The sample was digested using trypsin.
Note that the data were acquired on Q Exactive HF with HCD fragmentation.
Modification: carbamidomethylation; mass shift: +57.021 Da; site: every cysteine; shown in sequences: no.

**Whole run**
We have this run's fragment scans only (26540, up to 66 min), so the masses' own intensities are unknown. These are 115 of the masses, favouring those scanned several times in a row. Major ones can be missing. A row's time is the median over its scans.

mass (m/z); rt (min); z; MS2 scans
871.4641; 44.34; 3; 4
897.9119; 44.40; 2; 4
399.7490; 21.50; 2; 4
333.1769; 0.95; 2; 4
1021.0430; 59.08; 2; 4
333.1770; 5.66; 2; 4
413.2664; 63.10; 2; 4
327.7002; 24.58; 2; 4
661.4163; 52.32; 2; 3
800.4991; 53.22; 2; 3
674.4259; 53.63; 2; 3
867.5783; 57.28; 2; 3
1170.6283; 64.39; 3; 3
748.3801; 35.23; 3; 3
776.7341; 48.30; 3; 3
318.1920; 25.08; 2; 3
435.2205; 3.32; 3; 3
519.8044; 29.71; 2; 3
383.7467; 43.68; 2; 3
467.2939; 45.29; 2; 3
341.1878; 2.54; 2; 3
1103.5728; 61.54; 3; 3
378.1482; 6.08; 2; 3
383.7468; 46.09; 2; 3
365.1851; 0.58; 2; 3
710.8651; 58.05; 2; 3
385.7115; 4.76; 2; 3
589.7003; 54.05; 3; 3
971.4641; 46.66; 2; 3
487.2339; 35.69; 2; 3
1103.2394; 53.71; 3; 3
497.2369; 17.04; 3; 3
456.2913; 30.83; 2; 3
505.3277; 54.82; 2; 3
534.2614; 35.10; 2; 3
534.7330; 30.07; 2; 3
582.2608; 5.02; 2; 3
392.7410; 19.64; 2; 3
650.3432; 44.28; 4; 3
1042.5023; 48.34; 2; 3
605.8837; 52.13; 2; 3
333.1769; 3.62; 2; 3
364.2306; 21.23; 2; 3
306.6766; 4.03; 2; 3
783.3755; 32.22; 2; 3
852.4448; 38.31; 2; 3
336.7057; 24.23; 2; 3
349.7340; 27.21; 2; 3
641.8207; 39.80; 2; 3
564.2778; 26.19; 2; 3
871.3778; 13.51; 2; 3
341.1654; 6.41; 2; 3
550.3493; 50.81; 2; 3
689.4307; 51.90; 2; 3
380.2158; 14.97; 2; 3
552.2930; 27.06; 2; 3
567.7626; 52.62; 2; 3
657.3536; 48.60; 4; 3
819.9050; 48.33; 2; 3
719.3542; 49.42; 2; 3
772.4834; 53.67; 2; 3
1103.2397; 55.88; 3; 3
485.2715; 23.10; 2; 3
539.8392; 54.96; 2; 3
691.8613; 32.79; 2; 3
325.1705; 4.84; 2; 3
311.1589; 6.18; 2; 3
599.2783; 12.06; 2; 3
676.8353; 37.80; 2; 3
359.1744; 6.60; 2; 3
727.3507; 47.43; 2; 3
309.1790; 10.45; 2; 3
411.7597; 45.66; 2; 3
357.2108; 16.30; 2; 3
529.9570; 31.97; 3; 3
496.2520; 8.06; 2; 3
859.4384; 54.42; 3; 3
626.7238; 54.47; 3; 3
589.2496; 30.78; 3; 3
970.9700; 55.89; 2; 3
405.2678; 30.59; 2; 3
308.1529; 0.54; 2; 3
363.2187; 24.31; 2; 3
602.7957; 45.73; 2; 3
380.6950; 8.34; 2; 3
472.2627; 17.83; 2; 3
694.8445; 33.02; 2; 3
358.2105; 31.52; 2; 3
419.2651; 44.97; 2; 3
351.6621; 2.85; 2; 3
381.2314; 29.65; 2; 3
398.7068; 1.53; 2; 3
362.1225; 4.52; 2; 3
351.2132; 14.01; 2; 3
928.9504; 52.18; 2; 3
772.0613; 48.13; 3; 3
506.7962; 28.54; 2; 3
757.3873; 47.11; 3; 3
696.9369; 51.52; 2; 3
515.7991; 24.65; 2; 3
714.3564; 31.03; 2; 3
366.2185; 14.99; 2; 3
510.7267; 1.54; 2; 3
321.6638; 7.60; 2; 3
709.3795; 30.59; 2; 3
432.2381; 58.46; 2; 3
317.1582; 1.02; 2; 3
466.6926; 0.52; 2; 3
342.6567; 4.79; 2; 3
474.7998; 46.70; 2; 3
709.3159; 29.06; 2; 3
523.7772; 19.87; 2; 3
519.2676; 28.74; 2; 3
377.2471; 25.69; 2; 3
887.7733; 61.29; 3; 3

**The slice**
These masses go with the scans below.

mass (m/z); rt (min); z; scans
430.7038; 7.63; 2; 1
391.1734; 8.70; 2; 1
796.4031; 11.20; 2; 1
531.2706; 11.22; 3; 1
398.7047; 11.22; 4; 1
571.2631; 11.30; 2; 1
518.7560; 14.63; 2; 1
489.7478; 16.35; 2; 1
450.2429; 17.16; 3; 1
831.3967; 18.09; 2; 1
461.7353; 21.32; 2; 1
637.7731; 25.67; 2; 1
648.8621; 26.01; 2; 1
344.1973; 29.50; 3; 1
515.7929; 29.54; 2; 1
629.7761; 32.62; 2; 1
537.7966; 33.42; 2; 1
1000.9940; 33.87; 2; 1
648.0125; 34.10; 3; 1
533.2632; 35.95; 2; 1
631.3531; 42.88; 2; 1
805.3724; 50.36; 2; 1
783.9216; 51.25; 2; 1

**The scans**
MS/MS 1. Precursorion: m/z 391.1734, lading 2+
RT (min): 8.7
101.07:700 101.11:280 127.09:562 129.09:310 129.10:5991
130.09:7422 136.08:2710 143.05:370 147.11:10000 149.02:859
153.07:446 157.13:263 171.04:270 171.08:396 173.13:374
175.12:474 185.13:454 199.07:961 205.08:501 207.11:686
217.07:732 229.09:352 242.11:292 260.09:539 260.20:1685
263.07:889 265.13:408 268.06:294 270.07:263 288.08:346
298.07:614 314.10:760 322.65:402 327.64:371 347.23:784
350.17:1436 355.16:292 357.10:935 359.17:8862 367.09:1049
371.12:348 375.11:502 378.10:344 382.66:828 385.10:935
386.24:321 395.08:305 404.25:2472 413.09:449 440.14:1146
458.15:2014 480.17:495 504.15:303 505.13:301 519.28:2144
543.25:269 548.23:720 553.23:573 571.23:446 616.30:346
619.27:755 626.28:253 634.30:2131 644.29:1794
What it could be:
1) M(ox)DDGSIK - 0.99
Fragment matches: 101.11 -> Imm-K; 129.10 -> y1-H2O; 130.09 -> y1-NH3; 147.11 -> y1; 199.07 -> b2-CH4SO; 260.09 -> internal-DGS; 260.20 -> y2; 263.07 -> b2; 288.08 -> internal-DDG; 314.10 -> b3-CH4SO; 347.23 -> y3; 359.17 -> precursor-CH4SO++; 371.12 -> b4-CH4SO; 375.11 -> internal-DDGS; 378.10 -> b3; 382.66 -> precursor-NH3++; 386.24 -> y4-H2O; 404.25 -> y4; 458.15 -> b5-CH4SO; 504.15 -> b5-H2O; 519.28 -> y5; 571.23 -> b6-CH4SO; 616.30 -> y6-H2O; 634.30 -> y6

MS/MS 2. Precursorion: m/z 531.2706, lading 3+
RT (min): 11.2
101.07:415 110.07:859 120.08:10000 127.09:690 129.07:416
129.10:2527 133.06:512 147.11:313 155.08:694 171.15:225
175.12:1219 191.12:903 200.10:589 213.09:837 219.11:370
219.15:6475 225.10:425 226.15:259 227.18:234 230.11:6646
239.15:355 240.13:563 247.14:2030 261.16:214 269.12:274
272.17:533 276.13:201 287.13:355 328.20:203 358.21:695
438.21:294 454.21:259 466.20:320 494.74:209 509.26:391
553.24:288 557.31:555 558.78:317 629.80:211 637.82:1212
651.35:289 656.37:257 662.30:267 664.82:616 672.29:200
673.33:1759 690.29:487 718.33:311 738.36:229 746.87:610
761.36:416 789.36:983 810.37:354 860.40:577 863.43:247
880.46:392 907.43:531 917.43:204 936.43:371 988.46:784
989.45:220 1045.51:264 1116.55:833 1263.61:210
What it could be:
1) VFAGAEHSHVAQKPN - 0.99
Fragment matches: 101.07 -> Imm-Q; 110.07 -> Imm-H; 120.08 -> Imm-F; 129.07 -> internal-AG; 133.06 -> y1; 191.12 -> internal-FA-CO; 200.10 -> internal-AQ; 213.09 -> y2-NH3; 219.11 -> internal-FA; 219.15 -> a2; 225.10 -> internal-HS; 226.15 -> internal-KP; 230.11 -> y2; 247.14 -> b2; 276.13 -> internal-FAG; 328.20 -> internal-AQK; 358.21 -> y3; 509.26 -> y9++; 557.31 -> y5; 637.82 -> y12++; 656.37 -> y6; 664.82 -> y13-NH3++; 673.33 -> y13++; 738.36 -> y14-NH3++; 746.87 -> y14++; 863.43 -> y8-NH3; 880.46 -> y8; 936.43 -> b9

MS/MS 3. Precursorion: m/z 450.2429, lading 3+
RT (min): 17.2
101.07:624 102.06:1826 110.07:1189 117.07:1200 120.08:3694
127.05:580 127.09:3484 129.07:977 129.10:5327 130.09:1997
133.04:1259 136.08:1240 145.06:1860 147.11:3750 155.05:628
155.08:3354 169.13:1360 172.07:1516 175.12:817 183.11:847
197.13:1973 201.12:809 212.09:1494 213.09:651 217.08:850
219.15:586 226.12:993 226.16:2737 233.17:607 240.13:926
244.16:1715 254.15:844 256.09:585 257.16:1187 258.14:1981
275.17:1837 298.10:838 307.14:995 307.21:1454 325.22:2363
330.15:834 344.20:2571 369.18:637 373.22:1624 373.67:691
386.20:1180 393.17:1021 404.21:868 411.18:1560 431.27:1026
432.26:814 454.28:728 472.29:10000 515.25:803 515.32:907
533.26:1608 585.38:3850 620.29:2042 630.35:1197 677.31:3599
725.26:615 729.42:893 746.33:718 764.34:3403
What it could be:
1) KPVFISGSEEQK - 0.99
Fragment matches: 101.07 -> Imm-Q; 102.06 -> Imm-E; 117.07 -> internal-SG-CO; 120.08 -> Imm-F; 127.05 -> internal-SG-H2O; 129.10 -> y1-H2O; 130.09 -> y1-NH3; 145.06 -> internal-SG; 147.11 -> y1; 169.13 -> internal-PV-CO; 183.11 -> internal-IS-H2O; 197.13 -> internal-PV; 201.12 -> internal-IS; 217.08 -> internal-SE; 226.16 -> b2; 257.16 -> y2-H2O; 258.14 -> y2-NH3; 275.17 -> y2; 307.21 -> b3-H2O; 325.22 -> b3; 330.15 -> y6-H2O++; 344.20 -> internal-PVF; 373.67 -> y7-H2O++; 386.20 -> y3-H2O; 404.21 -> y3; 454.28 -> b4-H2O; 472.29 -> b4; 515.25 -> y4-H2O; 533.26 -> y4; 585.38 -> b5; 620.29 -> y5; 677.31 -> y6; 729.42 -> b7; 746.33 -> y7-H2O; 764.34 -> y7

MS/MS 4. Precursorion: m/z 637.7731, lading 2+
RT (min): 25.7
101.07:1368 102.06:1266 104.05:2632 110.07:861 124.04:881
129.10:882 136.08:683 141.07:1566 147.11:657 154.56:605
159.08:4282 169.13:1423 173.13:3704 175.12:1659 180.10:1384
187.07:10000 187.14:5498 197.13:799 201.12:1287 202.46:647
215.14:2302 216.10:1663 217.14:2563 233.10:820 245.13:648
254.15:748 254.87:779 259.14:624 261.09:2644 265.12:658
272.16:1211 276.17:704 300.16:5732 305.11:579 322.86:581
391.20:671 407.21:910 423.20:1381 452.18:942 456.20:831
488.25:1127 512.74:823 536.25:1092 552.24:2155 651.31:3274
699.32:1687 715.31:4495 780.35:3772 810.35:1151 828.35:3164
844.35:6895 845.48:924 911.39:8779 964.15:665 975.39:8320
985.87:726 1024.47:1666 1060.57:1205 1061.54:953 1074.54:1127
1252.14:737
What it could be:
1) GEIMEYEM(ox)TR - 0.95
Fragment matches: 102.06 -> Imm-E; 104.05 -> Imm-M; 136.08 -> Imm-Y; 159.08 -> a2; 175.12 -> y1; 187.07 -> b2; 217.14 -> internal-IM-CO; 233.10 -> internal-ME-CO; 245.13 -> internal-IM; 259.14 -> y2-NH3; 261.09 -> internal-ME; 272.16 -> a3; 276.17 -> y2; 300.16 -> b3; 423.20 -> y3; 488.25 -> y4-CH4SO; 552.24 -> y4; 651.31 -> y5-CH4SO; 715.31 -> y5; 780.35 -> y6-CH4SO; 844.35 -> y6; 911.39 -> y7-CH4SO; 975.39 -> y7; 1024.47 -> y8-CH4SO

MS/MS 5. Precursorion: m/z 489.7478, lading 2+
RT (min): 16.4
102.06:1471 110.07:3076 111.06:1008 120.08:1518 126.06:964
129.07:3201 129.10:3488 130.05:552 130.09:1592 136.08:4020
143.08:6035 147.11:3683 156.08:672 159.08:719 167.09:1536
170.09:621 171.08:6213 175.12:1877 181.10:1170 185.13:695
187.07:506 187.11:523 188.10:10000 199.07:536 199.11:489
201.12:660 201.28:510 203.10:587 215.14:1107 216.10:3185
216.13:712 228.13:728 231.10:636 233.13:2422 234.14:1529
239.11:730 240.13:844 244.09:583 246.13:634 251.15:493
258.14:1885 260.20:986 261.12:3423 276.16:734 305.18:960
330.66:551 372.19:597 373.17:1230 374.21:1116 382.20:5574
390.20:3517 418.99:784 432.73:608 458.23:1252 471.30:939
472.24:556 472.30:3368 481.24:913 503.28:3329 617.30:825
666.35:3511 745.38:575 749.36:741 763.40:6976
What it could be:
1) NTPYINEK - 0.99
Fragment matches: 102.06 -> Imm-E; 129.10 -> y1-H2O; 130.09 -> y1-NH3; 136.08 -> Imm-Y; 147.11 -> y1; 181.10 -> internal-TP-H2O; 188.10 -> a2; 199.07 -> b2-NH3; 199.11 -> internal-TP; 216.10 -> b2; 228.13 -> internal-IN; 233.13 -> internal-PY-CO; 244.09 -> internal-NE; 258.14 -> y2-H2O; 261.12 -> internal-PY; 276.16 -> y2; 373.17 -> y3-NH3; 374.21 -> internal-PYI; 382.20 -> y6++; 390.20 -> y3; 432.73 -> y7++; 481.24 -> precursor-NH3++; 503.28 -> y4; 617.30 -> internal-PYINE; 666.35 -> y5; 745.38 -> y6-H2O; 763.40 -> y6

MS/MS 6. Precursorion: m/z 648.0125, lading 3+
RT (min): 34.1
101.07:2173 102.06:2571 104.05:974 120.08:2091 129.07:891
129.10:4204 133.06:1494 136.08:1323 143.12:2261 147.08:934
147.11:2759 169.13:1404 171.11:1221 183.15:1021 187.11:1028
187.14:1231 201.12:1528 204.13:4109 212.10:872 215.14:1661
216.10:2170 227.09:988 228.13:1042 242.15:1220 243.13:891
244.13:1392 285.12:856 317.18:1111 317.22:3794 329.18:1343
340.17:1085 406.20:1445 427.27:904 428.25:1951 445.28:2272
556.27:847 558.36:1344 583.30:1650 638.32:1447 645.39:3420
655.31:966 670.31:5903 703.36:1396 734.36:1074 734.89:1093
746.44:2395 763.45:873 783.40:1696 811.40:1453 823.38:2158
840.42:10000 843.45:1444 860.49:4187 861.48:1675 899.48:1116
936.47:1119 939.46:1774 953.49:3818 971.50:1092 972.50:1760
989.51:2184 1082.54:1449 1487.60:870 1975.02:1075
What it could be:
1) KPNTDNLGLENTSIQLGK - 0.99
Fragment matches: 101.07 -> Imm-Q; 102.06 -> Imm-E; 129.10 -> y1-H2O; 143.12 -> internal-LG-CO; 147.11 -> y1; 171.11 -> internal-LG; 187.11 -> y2-NH3; 201.12 -> internal-SI; 204.13 -> y2; 212.10 -> internal-PN; 215.14 -> internal-LE-CO; 216.10 -> internal-NT; 228.13 -> internal-NL; 242.15 -> internal-IQ; 243.13 -> internal-LE; 317.22 -> y3; 329.18 -> internal-SIQ; 427.27 -> y4-H2O; 428.25 -> y4-NH3; 445.28 -> y4; 556.27 -> b5; 558.36 -> y5; 645.39 -> y6; 670.31 -> b6; 746.44 -> y7; 783.40 -> b7; 840.42 -> b8; 843.45 -> y8-NH3; 860.49 -> y8; 936.47 -> b9-NH3; 953.49 -> b9; 971.50 -> y9-H2O; 972.50 -> y9-NH3; 989.51 -> y9; 1082.54 -> b10

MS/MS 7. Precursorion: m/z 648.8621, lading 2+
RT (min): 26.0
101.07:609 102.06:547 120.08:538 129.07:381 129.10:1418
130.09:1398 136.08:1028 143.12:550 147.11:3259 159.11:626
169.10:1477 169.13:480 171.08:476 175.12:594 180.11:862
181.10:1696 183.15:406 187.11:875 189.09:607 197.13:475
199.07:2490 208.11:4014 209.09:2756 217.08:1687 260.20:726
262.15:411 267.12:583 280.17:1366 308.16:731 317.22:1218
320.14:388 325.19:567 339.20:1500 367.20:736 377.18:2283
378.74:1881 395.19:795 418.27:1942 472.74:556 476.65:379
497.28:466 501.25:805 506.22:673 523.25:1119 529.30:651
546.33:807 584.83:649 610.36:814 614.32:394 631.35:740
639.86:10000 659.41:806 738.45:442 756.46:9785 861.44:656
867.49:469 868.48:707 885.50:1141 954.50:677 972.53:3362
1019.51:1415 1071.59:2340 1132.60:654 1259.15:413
What it could be:
1) QPVSEPLQTGIK - 0.99
Fragment matches: 101.07 -> a1; 102.06 -> Imm-E; 129.10 -> y1-H2O; 130.09 -> y1-NH3; 147.11 -> y1; 159.11 -> internal-VS-CO; 169.10 -> internal-VS-H2O; 169.13 -> internal-PV-CO; 187.11 -> internal-VS; 189.09 -> internal-SE-CO; 197.13 -> internal-PV; 199.07 -> internal-SE-H2O; 208.11 -> b2-H2O; 209.09 -> b2-NH3; 217.08 -> internal-SE; 260.20 -> y2; 308.16 -> b3-NH3; 317.22 -> y3; 325.19 -> b3; 339.20 -> internal-PLQ; 378.74 -> y7++; 395.19 -> b4-NH3; 418.27 -> y4; 497.28 -> internal-PLQTG; 523.25 -> b5-H2O; 529.30 -> y5-NH3; 546.33 -> y5; 584.83 -> y11++; 610.36 -> internal-PLQTGI; 639.86 -> precursor-H2O++; 659.41 -> y6; 738.45 -> y7-H2O; 756.46 -> y7; 861.44 -> b8-H2O; 867.49 -> y8-H2O; 868.48 -> y8-NH3; 885.50 -> y8; 972.53 -> y9; 1019.51 -> b10-H2O; 1071.59 -> y10; 1132.60 -> b11-H2O

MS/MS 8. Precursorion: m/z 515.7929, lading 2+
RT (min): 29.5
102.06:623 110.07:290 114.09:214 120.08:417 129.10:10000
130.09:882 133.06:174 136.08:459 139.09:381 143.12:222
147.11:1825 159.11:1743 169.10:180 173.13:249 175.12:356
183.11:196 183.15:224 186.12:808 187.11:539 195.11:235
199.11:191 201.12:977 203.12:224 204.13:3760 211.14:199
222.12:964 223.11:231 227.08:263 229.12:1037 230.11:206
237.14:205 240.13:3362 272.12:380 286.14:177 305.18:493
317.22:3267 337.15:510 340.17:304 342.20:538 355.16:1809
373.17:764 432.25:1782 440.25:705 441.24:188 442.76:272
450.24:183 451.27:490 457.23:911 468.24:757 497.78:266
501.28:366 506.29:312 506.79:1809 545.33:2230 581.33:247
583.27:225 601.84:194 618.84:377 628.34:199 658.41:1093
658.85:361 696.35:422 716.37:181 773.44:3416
What it could be:
1) EKDILDLGK - 0.99
Fragment matches: 102.06 -> a1; 129.10 -> y1-H2O; 130.09 -> y1-NH3; 147.11 -> y1; 186.12 -> y2-H2O; 187.11 -> y2-NH3; 201.12 -> internal-DI-CO; 204.13 -> y2; 229.12 -> internal-DI; 240.13 -> b2-H2O; 286.14 -> internal-DLG; 317.22 -> y3; 342.20 -> internal-DIL; 355.16 -> b3-H2O; 373.17 -> b3; 432.25 -> y4; 442.76 -> y8-NH3++; 451.27 -> y8++; 457.23 -> internal-DILD; 468.24 -> b4-H2O; 506.79 -> precursor-H2O++; 545.33 -> y5; 581.33 -> b5-H2O; 658.41 -> y6; 696.35 -> b6-H2O; 773.44 -> y7

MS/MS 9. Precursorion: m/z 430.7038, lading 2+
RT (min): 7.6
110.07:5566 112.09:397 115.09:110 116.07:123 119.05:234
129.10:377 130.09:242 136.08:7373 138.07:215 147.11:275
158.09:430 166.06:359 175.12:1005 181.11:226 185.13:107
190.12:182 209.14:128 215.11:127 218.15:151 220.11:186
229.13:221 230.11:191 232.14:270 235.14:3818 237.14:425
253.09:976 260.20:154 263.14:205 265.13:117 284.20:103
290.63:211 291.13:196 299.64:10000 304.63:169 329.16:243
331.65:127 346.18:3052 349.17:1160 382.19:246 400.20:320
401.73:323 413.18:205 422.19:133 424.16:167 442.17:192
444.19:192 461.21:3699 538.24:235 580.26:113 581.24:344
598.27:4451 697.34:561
What it could be:
1) YVHDNGR - 0.99
Fragment matches: 110.07 -> Imm-H; 112.09 -> Imm-R-NH3; 136.08 -> Imm-Y; 158.09 -> y1-NH3; 175.12 -> y1; 209.14 -> internal-VH-CO; 215.11 -> y2-NH3; 232.14 -> y2; 235.14 -> a2; 237.14 -> internal-VH; 253.09 -> internal-HD; 263.14 -> b2; 290.63 -> y5-H2O++; 291.13 -> y5-NH3++; 299.64 -> y5++; 329.16 -> y3-NH3; 346.18 -> y3; 349.17 -> y6++; 382.19 -> b3-H2O; 400.20 -> b3; 422.19 -> precursor-NH3++; 424.16 -> internal-HDNG; 444.19 -> y4-NH3; 461.21 -> y4; 580.26 -> y5-H2O; 581.24 -> y5-NH3; 598.27 -> y5; 697.34 -> y6

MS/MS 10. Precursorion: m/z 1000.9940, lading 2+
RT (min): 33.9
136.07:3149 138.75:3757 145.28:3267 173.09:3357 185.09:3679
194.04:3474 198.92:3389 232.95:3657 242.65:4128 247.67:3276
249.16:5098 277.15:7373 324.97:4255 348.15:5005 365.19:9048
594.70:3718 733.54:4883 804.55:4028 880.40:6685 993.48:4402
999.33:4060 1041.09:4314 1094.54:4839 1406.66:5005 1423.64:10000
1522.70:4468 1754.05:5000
What it could be:
1) IYTTVTNNTICGQAVSMK - 0.90
Fragment matches: 136.07 -> Imm-Y; 249.16 -> a2; 277.15 -> b2; 348.15 -> y3-NH3; 365.19 -> y3; 880.40 -> y8; 993.48 -> y9; 1094.54 -> y10; 1406.66 -> y13-NH3; 1423.64 -> y13

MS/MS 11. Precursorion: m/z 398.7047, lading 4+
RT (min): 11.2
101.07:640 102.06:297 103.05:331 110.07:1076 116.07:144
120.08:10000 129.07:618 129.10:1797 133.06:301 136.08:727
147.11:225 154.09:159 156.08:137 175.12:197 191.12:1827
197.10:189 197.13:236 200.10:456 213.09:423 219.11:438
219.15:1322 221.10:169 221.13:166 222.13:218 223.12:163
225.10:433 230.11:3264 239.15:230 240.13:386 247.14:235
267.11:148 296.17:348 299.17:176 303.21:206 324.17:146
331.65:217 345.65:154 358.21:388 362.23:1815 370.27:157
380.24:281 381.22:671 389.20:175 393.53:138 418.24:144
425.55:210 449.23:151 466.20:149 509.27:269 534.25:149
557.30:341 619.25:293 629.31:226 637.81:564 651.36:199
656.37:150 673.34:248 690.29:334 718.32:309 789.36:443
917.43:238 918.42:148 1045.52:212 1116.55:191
Same neutral mass as scan 2, at another charge and at about the same time. Shared peaks include that scan's y1, y2, y3, y5, y6, y9++, y12++ and y13++.
What it could be:
1) VFAGAEHSHVAQKPN - 0.99
Fragment matches: 101.07 -> Imm-Q; 102.06 -> Imm-E; 110.07 -> Imm-H; 120.08 -> Imm-F; 129.07 -> internal-AG; 133.06 -> y1; 191.12 -> internal-FA-CO; 200.10 -> internal-AQ; 213.09 -> y2-NH3; 219.11 -> internal-FA; 219.15 -> a2; 225.10 -> internal-HS; 230.11 -> y2; 247.14 -> b2; 267.11 -> internal-EH; 299.17 -> internal-VAQ; 324.17 -> internal-SHV; 358.21 -> y3; 425.55 -> y12+++; 449.23 -> y13+++; 509.27 -> y9++; 557.30 -> y5; 629.31 -> y12-NH3++; 637.81 -> y12++; 656.37 -> y6; 673.34 -> y13++; 918.42 -> b9-H2O

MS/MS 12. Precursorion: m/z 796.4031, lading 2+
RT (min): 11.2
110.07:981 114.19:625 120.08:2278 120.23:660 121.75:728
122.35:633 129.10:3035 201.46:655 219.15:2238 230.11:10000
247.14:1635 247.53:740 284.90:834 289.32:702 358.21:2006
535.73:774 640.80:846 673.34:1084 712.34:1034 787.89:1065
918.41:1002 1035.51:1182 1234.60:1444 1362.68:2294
The same neutral mass as scan 2, at another charge and at about the same time. Shared peaks include scan 2's b2, y2, y3 and y13++.
What it could be:
1) VFAGAEHSHVAQKPN - 0.85
Fragment matches: 110.07 -> Imm-H; 120.08 -> Imm-F; 219.15 -> a2; 230.11 -> y2; 247.14 -> b2; 358.21 -> y3; 673.34 -> y13++; 712.34 -> b7; 787.89 -> precursor-NH3++; 918.41 -> b9-H2O; 1035.51 -> b10; 1234.60 -> b12; 1362.68 -> b13

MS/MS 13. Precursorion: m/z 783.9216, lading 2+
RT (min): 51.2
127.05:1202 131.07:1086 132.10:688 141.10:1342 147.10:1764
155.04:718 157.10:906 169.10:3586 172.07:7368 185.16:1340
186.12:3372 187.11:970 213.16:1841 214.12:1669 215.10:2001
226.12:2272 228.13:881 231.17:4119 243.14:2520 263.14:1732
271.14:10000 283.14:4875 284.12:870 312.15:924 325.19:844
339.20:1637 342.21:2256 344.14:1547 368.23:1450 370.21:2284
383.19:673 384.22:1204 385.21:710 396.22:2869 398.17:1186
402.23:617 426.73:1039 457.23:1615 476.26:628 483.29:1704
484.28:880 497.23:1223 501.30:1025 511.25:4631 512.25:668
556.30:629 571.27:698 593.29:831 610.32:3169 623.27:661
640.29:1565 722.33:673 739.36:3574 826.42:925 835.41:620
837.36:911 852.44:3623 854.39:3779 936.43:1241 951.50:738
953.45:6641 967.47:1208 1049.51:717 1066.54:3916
What it could be:
1) VDPANIDEVIVGNVL - 0.99
Fragment matches: 132.10 -> y1; 187.11 -> a2; 213.16 -> y2-H2O; 215.10 -> b2; 231.17 -> y2; 271.14 -> internal-VGN; 283.14 -> internal-PAN; 284.12 -> internal-DPA; 312.15 -> b3; 344.14 -> internal-DEV; 370.21 -> internal-VGNV; 383.19 -> b4; 384.22 -> y4-H2O; 385.21 -> y4-NH3; 396.22 -> internal-PANI; 398.17 -> internal-DPAN; 402.23 -> y4; 457.23 -> internal-IDEV; 484.28 -> y5-NH3; 497.23 -> b5; 501.30 -> y5; 511.25 -> internal-PANID; 593.29 -> b6-NH3; 610.32 -> b6; 640.29 -> internal-PANIDE; 837.36 -> b8-NH3; 854.39 -> b8; 936.43 -> b9-NH3; 953.45 -> b9; 1049.51 -> b10-NH3; 1066.54 -> b10

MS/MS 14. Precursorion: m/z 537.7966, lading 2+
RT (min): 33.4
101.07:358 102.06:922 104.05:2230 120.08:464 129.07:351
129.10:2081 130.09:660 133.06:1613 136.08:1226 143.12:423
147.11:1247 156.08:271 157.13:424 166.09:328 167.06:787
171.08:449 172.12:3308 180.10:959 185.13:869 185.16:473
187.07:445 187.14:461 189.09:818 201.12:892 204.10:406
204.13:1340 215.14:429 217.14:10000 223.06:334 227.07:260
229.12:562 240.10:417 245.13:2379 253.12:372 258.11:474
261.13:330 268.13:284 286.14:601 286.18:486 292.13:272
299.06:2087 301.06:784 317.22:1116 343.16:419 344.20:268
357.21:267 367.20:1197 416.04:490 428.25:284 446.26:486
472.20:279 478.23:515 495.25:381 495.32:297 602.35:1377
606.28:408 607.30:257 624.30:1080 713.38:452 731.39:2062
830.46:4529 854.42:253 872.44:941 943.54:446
What it could be:
1) MIVEGVEGIK - 0.99
Fragment matches: 102.06 -> Imm-E; 104.05 -> Imm-M; 129.10 -> y1-H2O; 130.09 -> y1-NH3; 147.11 -> y1; 187.07 -> internal-EG; 201.12 -> internal-VE-CO; 217.14 -> a2; 229.12 -> internal-VE; 245.13 -> b2; 268.13 -> internal-VEG-H2O; 286.14 -> internal-VEG; 317.22 -> y3; 343.16 -> internal-GVEG; 344.20 -> b3; 428.25 -> y4-H2O; 446.26 -> y4; 602.35 -> y6; 713.38 -> y7-H2O; 731.39 -> y7; 830.46 -> y8; 943.54 -> y9

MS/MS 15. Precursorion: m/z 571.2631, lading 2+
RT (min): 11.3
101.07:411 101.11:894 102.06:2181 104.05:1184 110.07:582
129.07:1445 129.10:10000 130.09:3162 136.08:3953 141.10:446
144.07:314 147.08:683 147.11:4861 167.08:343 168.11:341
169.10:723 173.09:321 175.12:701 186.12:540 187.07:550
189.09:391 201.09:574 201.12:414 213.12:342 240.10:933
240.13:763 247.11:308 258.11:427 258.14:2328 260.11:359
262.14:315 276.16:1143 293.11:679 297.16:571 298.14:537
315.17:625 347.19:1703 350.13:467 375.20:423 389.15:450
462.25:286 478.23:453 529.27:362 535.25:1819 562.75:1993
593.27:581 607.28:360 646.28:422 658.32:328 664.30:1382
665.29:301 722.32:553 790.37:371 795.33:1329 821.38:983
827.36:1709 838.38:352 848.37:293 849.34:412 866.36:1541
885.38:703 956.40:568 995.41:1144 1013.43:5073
What it could be:
1) KGEYEGMAEK - 0.99
Fragment matches: 101.11 -> a1; 102.06 -> Imm-E; 104.05 -> Imm-M; 129.10 -> y1-H2O; 130.09 -> y1-NH3; 136.08 -> Imm-Y; 147.11 -> y1; 168.11 -> b2-H2O; 169.10 -> b2-NH3; 173.09 -> internal-AE-CO; 186.12 -> b2; 187.07 -> internal-GE; 201.09 -> internal-AE; 258.14 -> y2-H2O; 260.11 -> internal-GMA; 276.16 -> y2; 293.11 -> internal-EY; 297.16 -> b3-H2O; 298.14 -> b3-NH3; 315.17 -> b3; 347.19 -> y3; 350.13 -> internal-GEY; 389.15 -> internal-EGMA; 478.23 -> b4; 535.25 -> y5; 562.75 -> precursor-NH3++; 607.28 -> b5; 646.28 -> b6-H2O; 664.30 -> b6; 795.33 -> b7; 827.36 -> y7; 838.38 -> a8; 848.37 -> b8-H2O; 849.34 -> b8-NH3; 866.36 -> b8; 956.40 -> y8; 995.41 -> b9; 1013.43 -> y9

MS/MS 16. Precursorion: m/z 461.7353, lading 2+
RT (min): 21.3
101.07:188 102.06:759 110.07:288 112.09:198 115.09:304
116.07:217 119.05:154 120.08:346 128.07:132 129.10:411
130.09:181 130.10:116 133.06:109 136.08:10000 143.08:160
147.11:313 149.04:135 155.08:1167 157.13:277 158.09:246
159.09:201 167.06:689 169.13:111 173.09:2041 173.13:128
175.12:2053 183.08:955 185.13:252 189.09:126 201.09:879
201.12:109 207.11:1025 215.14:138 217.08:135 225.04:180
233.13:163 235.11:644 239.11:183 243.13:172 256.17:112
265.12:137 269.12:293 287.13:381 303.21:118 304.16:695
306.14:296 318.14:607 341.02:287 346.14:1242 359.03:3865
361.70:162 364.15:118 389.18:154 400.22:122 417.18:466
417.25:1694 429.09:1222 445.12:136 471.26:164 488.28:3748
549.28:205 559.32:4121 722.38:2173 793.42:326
What it could be:
1) EAYAALER - 0.99
Fragment matches: 102.06 -> a1; 112.09 -> Imm-R-NH3; 115.09 -> internal-AA-CO; 136.08 -> Imm-Y; 143.08 -> internal-AA; 157.13 -> internal-AL-CO; 158.09 -> y1-NH3; 173.09 -> a2; 175.12 -> y1; 183.08 -> b2-H2O; 185.13 -> internal-AL; 201.09 -> b2; 207.11 -> internal-AY-CO; 215.14 -> internal-LE-CO; 235.11 -> internal-AY; 243.13 -> internal-LE; 256.17 -> internal-AAL; 287.13 -> y2-NH3; 304.16 -> y2; 306.14 -> internal-AYA; 346.14 -> b3-H2O; 361.70 -> y6++; 364.15 -> b3; 400.22 -> y3-NH3; 417.18 -> b4-H2O; 417.25 -> y3; 471.26 -> y4-NH3; 488.28 -> y4; 559.32 -> y5; 722.38 -> y6; 793.42 -> y7

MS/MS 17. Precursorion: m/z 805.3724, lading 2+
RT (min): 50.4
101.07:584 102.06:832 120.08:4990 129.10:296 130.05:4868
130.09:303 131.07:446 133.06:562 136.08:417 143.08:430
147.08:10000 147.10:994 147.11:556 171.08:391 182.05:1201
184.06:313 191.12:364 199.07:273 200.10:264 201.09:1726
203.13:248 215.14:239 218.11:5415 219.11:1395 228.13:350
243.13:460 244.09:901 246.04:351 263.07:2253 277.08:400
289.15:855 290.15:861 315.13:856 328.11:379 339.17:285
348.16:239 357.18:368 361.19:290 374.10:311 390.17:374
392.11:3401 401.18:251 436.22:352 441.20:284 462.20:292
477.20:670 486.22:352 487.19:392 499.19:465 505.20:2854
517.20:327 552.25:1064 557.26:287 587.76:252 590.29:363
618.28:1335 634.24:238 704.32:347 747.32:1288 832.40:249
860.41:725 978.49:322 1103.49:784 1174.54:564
What it could be:
1) DM(ox)ELIELNEAFAAQ - 0.99
Fragment matches: 101.07 -> Imm-Q; 102.06 -> Imm-E; 120.08 -> Imm-F; 130.05 -> y1-NH3; 143.08 -> internal-AA; 147.08 -> y1; 191.12 -> internal-AF-CO; 199.07 -> b2-CH4SO; 200.10 -> y2-H2O; 201.09 -> y2-NH3; 215.14 -> internal-EL-CO; 218.11 -> y2; 219.11 -> internal-AF; 228.13 -> internal-LN; 243.13 -> internal-EL; 244.09 -> internal-NE; 263.07 -> b2; 277.08 -> internal-M(ox)E; 289.15 -> y3; 290.15 -> internal-AFA; 315.13 -> internal-NEA; 328.11 -> b3-CH4SO; 339.17 -> internal-ELN-H2O; 348.16 -> internal-EAF; 357.18 -> internal-ELN; 361.19 -> internal-AFAA; 374.10 -> b3-H2O; 390.17 -> internal-M(ox)EL; 392.11 -> b3; 436.22 -> y4; 441.20 -> b4-CH4SO; 462.20 -> internal-NEAF; 477.20 -> a4; 486.22 -> internal-ELNE; 487.19 -> b4-H2O; 505.20 -> b4; 590.29 -> a5; 618.28 -> b5; 747.32 -> b6; 860.41 -> b7; 1103.49 -> b9; 1174.54 -> b10

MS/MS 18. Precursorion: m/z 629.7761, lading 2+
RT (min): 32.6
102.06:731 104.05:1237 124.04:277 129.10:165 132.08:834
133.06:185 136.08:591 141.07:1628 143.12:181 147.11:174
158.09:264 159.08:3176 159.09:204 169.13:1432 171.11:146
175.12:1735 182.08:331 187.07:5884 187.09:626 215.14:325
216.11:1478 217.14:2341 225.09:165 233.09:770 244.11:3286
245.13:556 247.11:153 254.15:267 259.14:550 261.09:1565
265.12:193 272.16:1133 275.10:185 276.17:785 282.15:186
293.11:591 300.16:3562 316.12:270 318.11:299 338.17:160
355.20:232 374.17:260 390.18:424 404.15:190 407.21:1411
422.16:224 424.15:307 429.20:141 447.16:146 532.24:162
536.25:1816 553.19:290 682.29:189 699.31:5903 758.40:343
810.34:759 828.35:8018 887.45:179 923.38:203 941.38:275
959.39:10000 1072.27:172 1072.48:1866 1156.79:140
Compared with scan 4, this peptide measures about 15.99 Da lighter. The peaks in common include scan 4's b2, b3, y1 and y2. Moved by the same mass: that scan's y3 to 407.21, y4 to 536.25, y5 to 699.31, y6 to 828.35, y7 to 959.39.
What it could be:
1) GEIMEYEMTR - 0.99
Fragment matches: 102.06 -> Imm-E; 104.05 -> Imm-M; 136.08 -> Imm-Y; 158.09 -> y1-NH3; 159.08 -> a2; 175.12 -> y1; 187.07 -> b2; 217.14 -> internal-IM-CO; 233.09 -> internal-MT; 245.13 -> internal-IM; 259.14 -> y2-NH3; 261.09 -> internal-ME; 265.12 -> internal-EY-CO; 272.16 -> a3; 275.10 -> internal-EY-H2O; 276.17 -> y2; 282.15 -> b3-H2O; 293.11 -> internal-EY; 300.16 -> b3; 374.17 -> internal-EIM; 390.18 -> y3-NH3; 404.15 -> internal-EYE-H2O; 407.21 -> y3; 422.16 -> internal-EYE; 424.15 -> internal-MEY; 536.25 -> y4; 553.19 -> internal-MEYE; 682.29 -> y5-NH3; 699.31 -> y5; 810.34 -> y6-H2O; 828.35 -> y6; 941.38 -> y7-H2O; 959.39 -> y7; 1072.48 -> y8

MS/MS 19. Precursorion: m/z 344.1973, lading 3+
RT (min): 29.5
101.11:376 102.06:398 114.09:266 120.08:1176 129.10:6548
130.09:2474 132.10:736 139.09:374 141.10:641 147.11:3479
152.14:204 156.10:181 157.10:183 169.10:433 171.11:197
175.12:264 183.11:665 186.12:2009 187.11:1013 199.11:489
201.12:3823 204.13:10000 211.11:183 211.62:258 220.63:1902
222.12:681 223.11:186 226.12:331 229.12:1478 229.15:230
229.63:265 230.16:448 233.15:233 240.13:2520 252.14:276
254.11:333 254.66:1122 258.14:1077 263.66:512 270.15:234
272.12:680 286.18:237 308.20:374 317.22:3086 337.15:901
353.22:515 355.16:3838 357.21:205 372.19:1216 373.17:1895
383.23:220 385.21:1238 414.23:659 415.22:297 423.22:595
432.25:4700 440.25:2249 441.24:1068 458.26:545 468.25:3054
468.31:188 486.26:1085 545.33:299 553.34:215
The same neutral mass as scan 8, in a different charge state and at about the same time. Recurring here: that scan's b3, y1, y2, y3, y4 and y5.
What it could be:
1) EKDILDLGK - 0.99
Fragment matches: 101.11 -> Imm-K; 102.06 -> a1; 129.10 -> y1-H2O; 130.09 -> y1-NH3; 147.11 -> y1; 171.11 -> internal-LG; 186.12 -> y2-H2O; 187.11 -> y2-NH3; 201.12 -> internal-DI-CO; 204.13 -> y2; 229.12 -> internal-DI; 240.13 -> b2-H2O; 258.14 -> b2; 317.22 -> y3; 355.16 -> b3-H2O; 357.21 -> internal-KDI; 373.17 -> b3; 414.23 -> b7++; 415.22 -> y4-NH3; 432.25 -> y4; 458.26 -> a4; 468.25 -> b4-H2O; 486.26 -> b4; 545.33 -> y5

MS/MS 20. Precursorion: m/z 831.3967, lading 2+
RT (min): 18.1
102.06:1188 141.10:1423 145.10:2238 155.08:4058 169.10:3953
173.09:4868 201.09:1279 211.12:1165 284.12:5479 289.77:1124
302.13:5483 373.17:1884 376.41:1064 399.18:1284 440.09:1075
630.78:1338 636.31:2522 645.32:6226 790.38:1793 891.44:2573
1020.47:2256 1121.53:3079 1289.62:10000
What it could be:
1) ATEAPATETTEAAAEAK - 0.90
Fragment matches: 102.06 -> Imm-E; 141.10 -> internal-AP-CO; 145.10 -> a2; 155.08 -> b2-H2O; 169.10 -> internal-AP; 173.09 -> b2; 201.09 -> internal-EA; 284.12 -> b3-H2O; 302.13 -> b3; 373.17 -> b4; 399.18 -> internal-TEAP; 636.31 -> y13-H2O++; 645.32 -> y13++; 790.38 -> y8; 891.44 -> y9; 1020.47 -> y10; 1121.53 -> y11; 1289.62 -> y13

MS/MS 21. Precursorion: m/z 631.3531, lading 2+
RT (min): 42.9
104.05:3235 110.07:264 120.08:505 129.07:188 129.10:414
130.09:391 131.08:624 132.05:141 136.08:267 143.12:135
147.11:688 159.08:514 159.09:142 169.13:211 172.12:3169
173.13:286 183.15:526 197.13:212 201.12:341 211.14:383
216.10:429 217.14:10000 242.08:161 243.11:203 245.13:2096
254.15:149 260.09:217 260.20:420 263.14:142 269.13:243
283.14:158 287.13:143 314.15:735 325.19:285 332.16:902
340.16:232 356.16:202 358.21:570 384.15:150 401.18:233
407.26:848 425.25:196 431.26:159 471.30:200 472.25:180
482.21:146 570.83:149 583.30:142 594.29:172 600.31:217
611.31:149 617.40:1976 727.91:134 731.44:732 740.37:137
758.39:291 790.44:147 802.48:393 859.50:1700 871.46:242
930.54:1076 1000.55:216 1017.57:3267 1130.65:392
What it could be:
1) MLSAGANPIFLK - 0.99
Fragment matches: 104.05 -> Imm-M; 120.08 -> Imm-F; 129.07 -> internal-AG; 129.10 -> y1-H2O; 130.09 -> y1-NH3; 131.08 -> internal-SA-CO; 147.11 -> y1; 159.08 -> internal-SA; 173.13 -> internal-LS-CO; 183.15 -> internal-PI-CO; 201.12 -> internal-LS; 211.14 -> internal-PI; 216.10 -> internal-SAG; 217.14 -> a2; 243.11 -> internal-GAN; 245.13 -> b2; 260.20 -> y2; 283.14 -> internal-ANP; 287.13 -> internal-SAGA; 314.15 -> b3-H2O; 325.19 -> internal-NPI; 332.16 -> b3; 340.16 -> internal-GANP; 358.21 -> internal-PIF; 407.26 -> y3; 471.30 -> internal-PIFL; 472.25 -> internal-NPIF; 617.40 -> y5; 731.44 -> y6; 802.48 -> y7; 859.50 -> y8; 930.54 -> y9; 1000.55 -> y10-NH3; 1017.57 -> y10; 1130.65 -> y11

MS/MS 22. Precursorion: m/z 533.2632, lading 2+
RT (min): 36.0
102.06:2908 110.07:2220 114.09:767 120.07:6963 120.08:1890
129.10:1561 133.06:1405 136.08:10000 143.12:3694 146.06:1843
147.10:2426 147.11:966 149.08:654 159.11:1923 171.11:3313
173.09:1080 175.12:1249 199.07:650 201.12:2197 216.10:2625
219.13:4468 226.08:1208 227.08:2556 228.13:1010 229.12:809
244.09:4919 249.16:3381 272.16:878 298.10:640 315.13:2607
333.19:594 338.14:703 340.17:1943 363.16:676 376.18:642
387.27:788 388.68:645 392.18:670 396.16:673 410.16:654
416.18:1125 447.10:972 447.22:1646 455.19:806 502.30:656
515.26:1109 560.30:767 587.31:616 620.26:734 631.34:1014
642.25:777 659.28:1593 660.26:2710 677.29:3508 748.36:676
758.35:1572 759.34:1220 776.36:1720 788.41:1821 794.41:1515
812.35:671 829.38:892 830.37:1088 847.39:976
What it could be:
1) NEATGFGVAVT - 0.99
Fragment matches: 102.06 -> y1-H2O; 120.07 -> y1; 120.08 -> Imm-F; 143.12 -> internal-VA-CO; 171.11 -> internal-VA; 173.09 -> internal-AT; 201.12 -> y2-H2O; 216.10 -> a2; 219.13 -> y2; 226.08 -> b2-H2O; 228.13 -> internal-GVA; 244.09 -> b2; 272.16 -> y3-H2O; 298.10 -> b3-NH3; 315.13 -> b3; 363.16 -> internal-TGFG; 416.18 -> b4; 455.19 -> b5-H2O; 620.26 -> b6; 659.28 -> b7-H2O; 660.26 -> b7-NH3; 677.29 -> b7; 748.36 -> a8; 758.35 -> b8-H2O; 759.34 -> b8-NH3; 776.36 -> b8; 829.38 -> b9-H2O; 830.37 -> b9-NH3; 847.39 -> b9

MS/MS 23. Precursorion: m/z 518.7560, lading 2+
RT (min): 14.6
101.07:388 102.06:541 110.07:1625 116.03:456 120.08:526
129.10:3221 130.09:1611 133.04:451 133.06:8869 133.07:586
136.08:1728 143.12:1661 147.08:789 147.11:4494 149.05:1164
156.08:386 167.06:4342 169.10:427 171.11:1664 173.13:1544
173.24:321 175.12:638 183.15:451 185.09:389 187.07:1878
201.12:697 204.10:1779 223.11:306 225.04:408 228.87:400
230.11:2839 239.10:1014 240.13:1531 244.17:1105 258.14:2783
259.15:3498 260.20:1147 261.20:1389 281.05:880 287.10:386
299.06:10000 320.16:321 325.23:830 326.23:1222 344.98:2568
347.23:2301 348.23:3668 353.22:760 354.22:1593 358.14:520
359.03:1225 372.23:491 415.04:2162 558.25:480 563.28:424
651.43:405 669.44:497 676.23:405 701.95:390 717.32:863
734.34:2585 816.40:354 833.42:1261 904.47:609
What it could be:
1) KFTADGNVAN - 0.70
Fragment matches: 116.03 -> y1-NH3; 120.08 -> Imm-F; 133.06 -> y1; 187.07 -> y2-NH3; 204.10 -> y2; 259.15 -> b2-NH3; 287.10 -> internal-DGN; 320.16 -> internal-FTA; 358.14 -> internal-ADGN; 563.28 -> b5; 717.32 -> b7-NH3; 734.34 -> b7; 816.40 -> b8-NH3; 833.42 -> b8; 904.47 -> b9

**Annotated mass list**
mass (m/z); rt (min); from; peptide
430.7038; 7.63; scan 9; YVHDNGR
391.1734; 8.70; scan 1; M(ox)DDGSIK
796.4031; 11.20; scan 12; VFAGAEHSHVAQKPN
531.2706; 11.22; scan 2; VFAGAEHSHVAQKPN
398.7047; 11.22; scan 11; VFAGAEHSHVAQKPN
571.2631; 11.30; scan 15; KGEYEGMAEK
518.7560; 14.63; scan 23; KFTADGNVAN (uncertain)
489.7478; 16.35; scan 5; NTPYINEK
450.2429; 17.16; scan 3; KPVFISGSEEQK
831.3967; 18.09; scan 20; ATEAPATETTEAAAEAK
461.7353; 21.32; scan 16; EAYAALER
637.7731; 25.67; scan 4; GEIMEYEM(ox)TR
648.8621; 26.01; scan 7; QPVSEPLQTGIK
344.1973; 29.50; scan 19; EKDILDLGK
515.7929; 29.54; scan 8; EKDILDLGK
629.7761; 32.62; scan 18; GEIMEYEMTR
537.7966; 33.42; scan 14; MIVEGVEGIK
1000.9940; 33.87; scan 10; IYTTVTNNTICGQAVSMK
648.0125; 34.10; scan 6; KPNTDNLGLENTSIQLGK
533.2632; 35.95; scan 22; NEATGFGVAVT
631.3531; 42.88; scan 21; MLSAGANPIFLK
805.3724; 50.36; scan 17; DM(ox)ELIELNEAFAAQ
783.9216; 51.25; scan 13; VDPANIDEVIVGNVL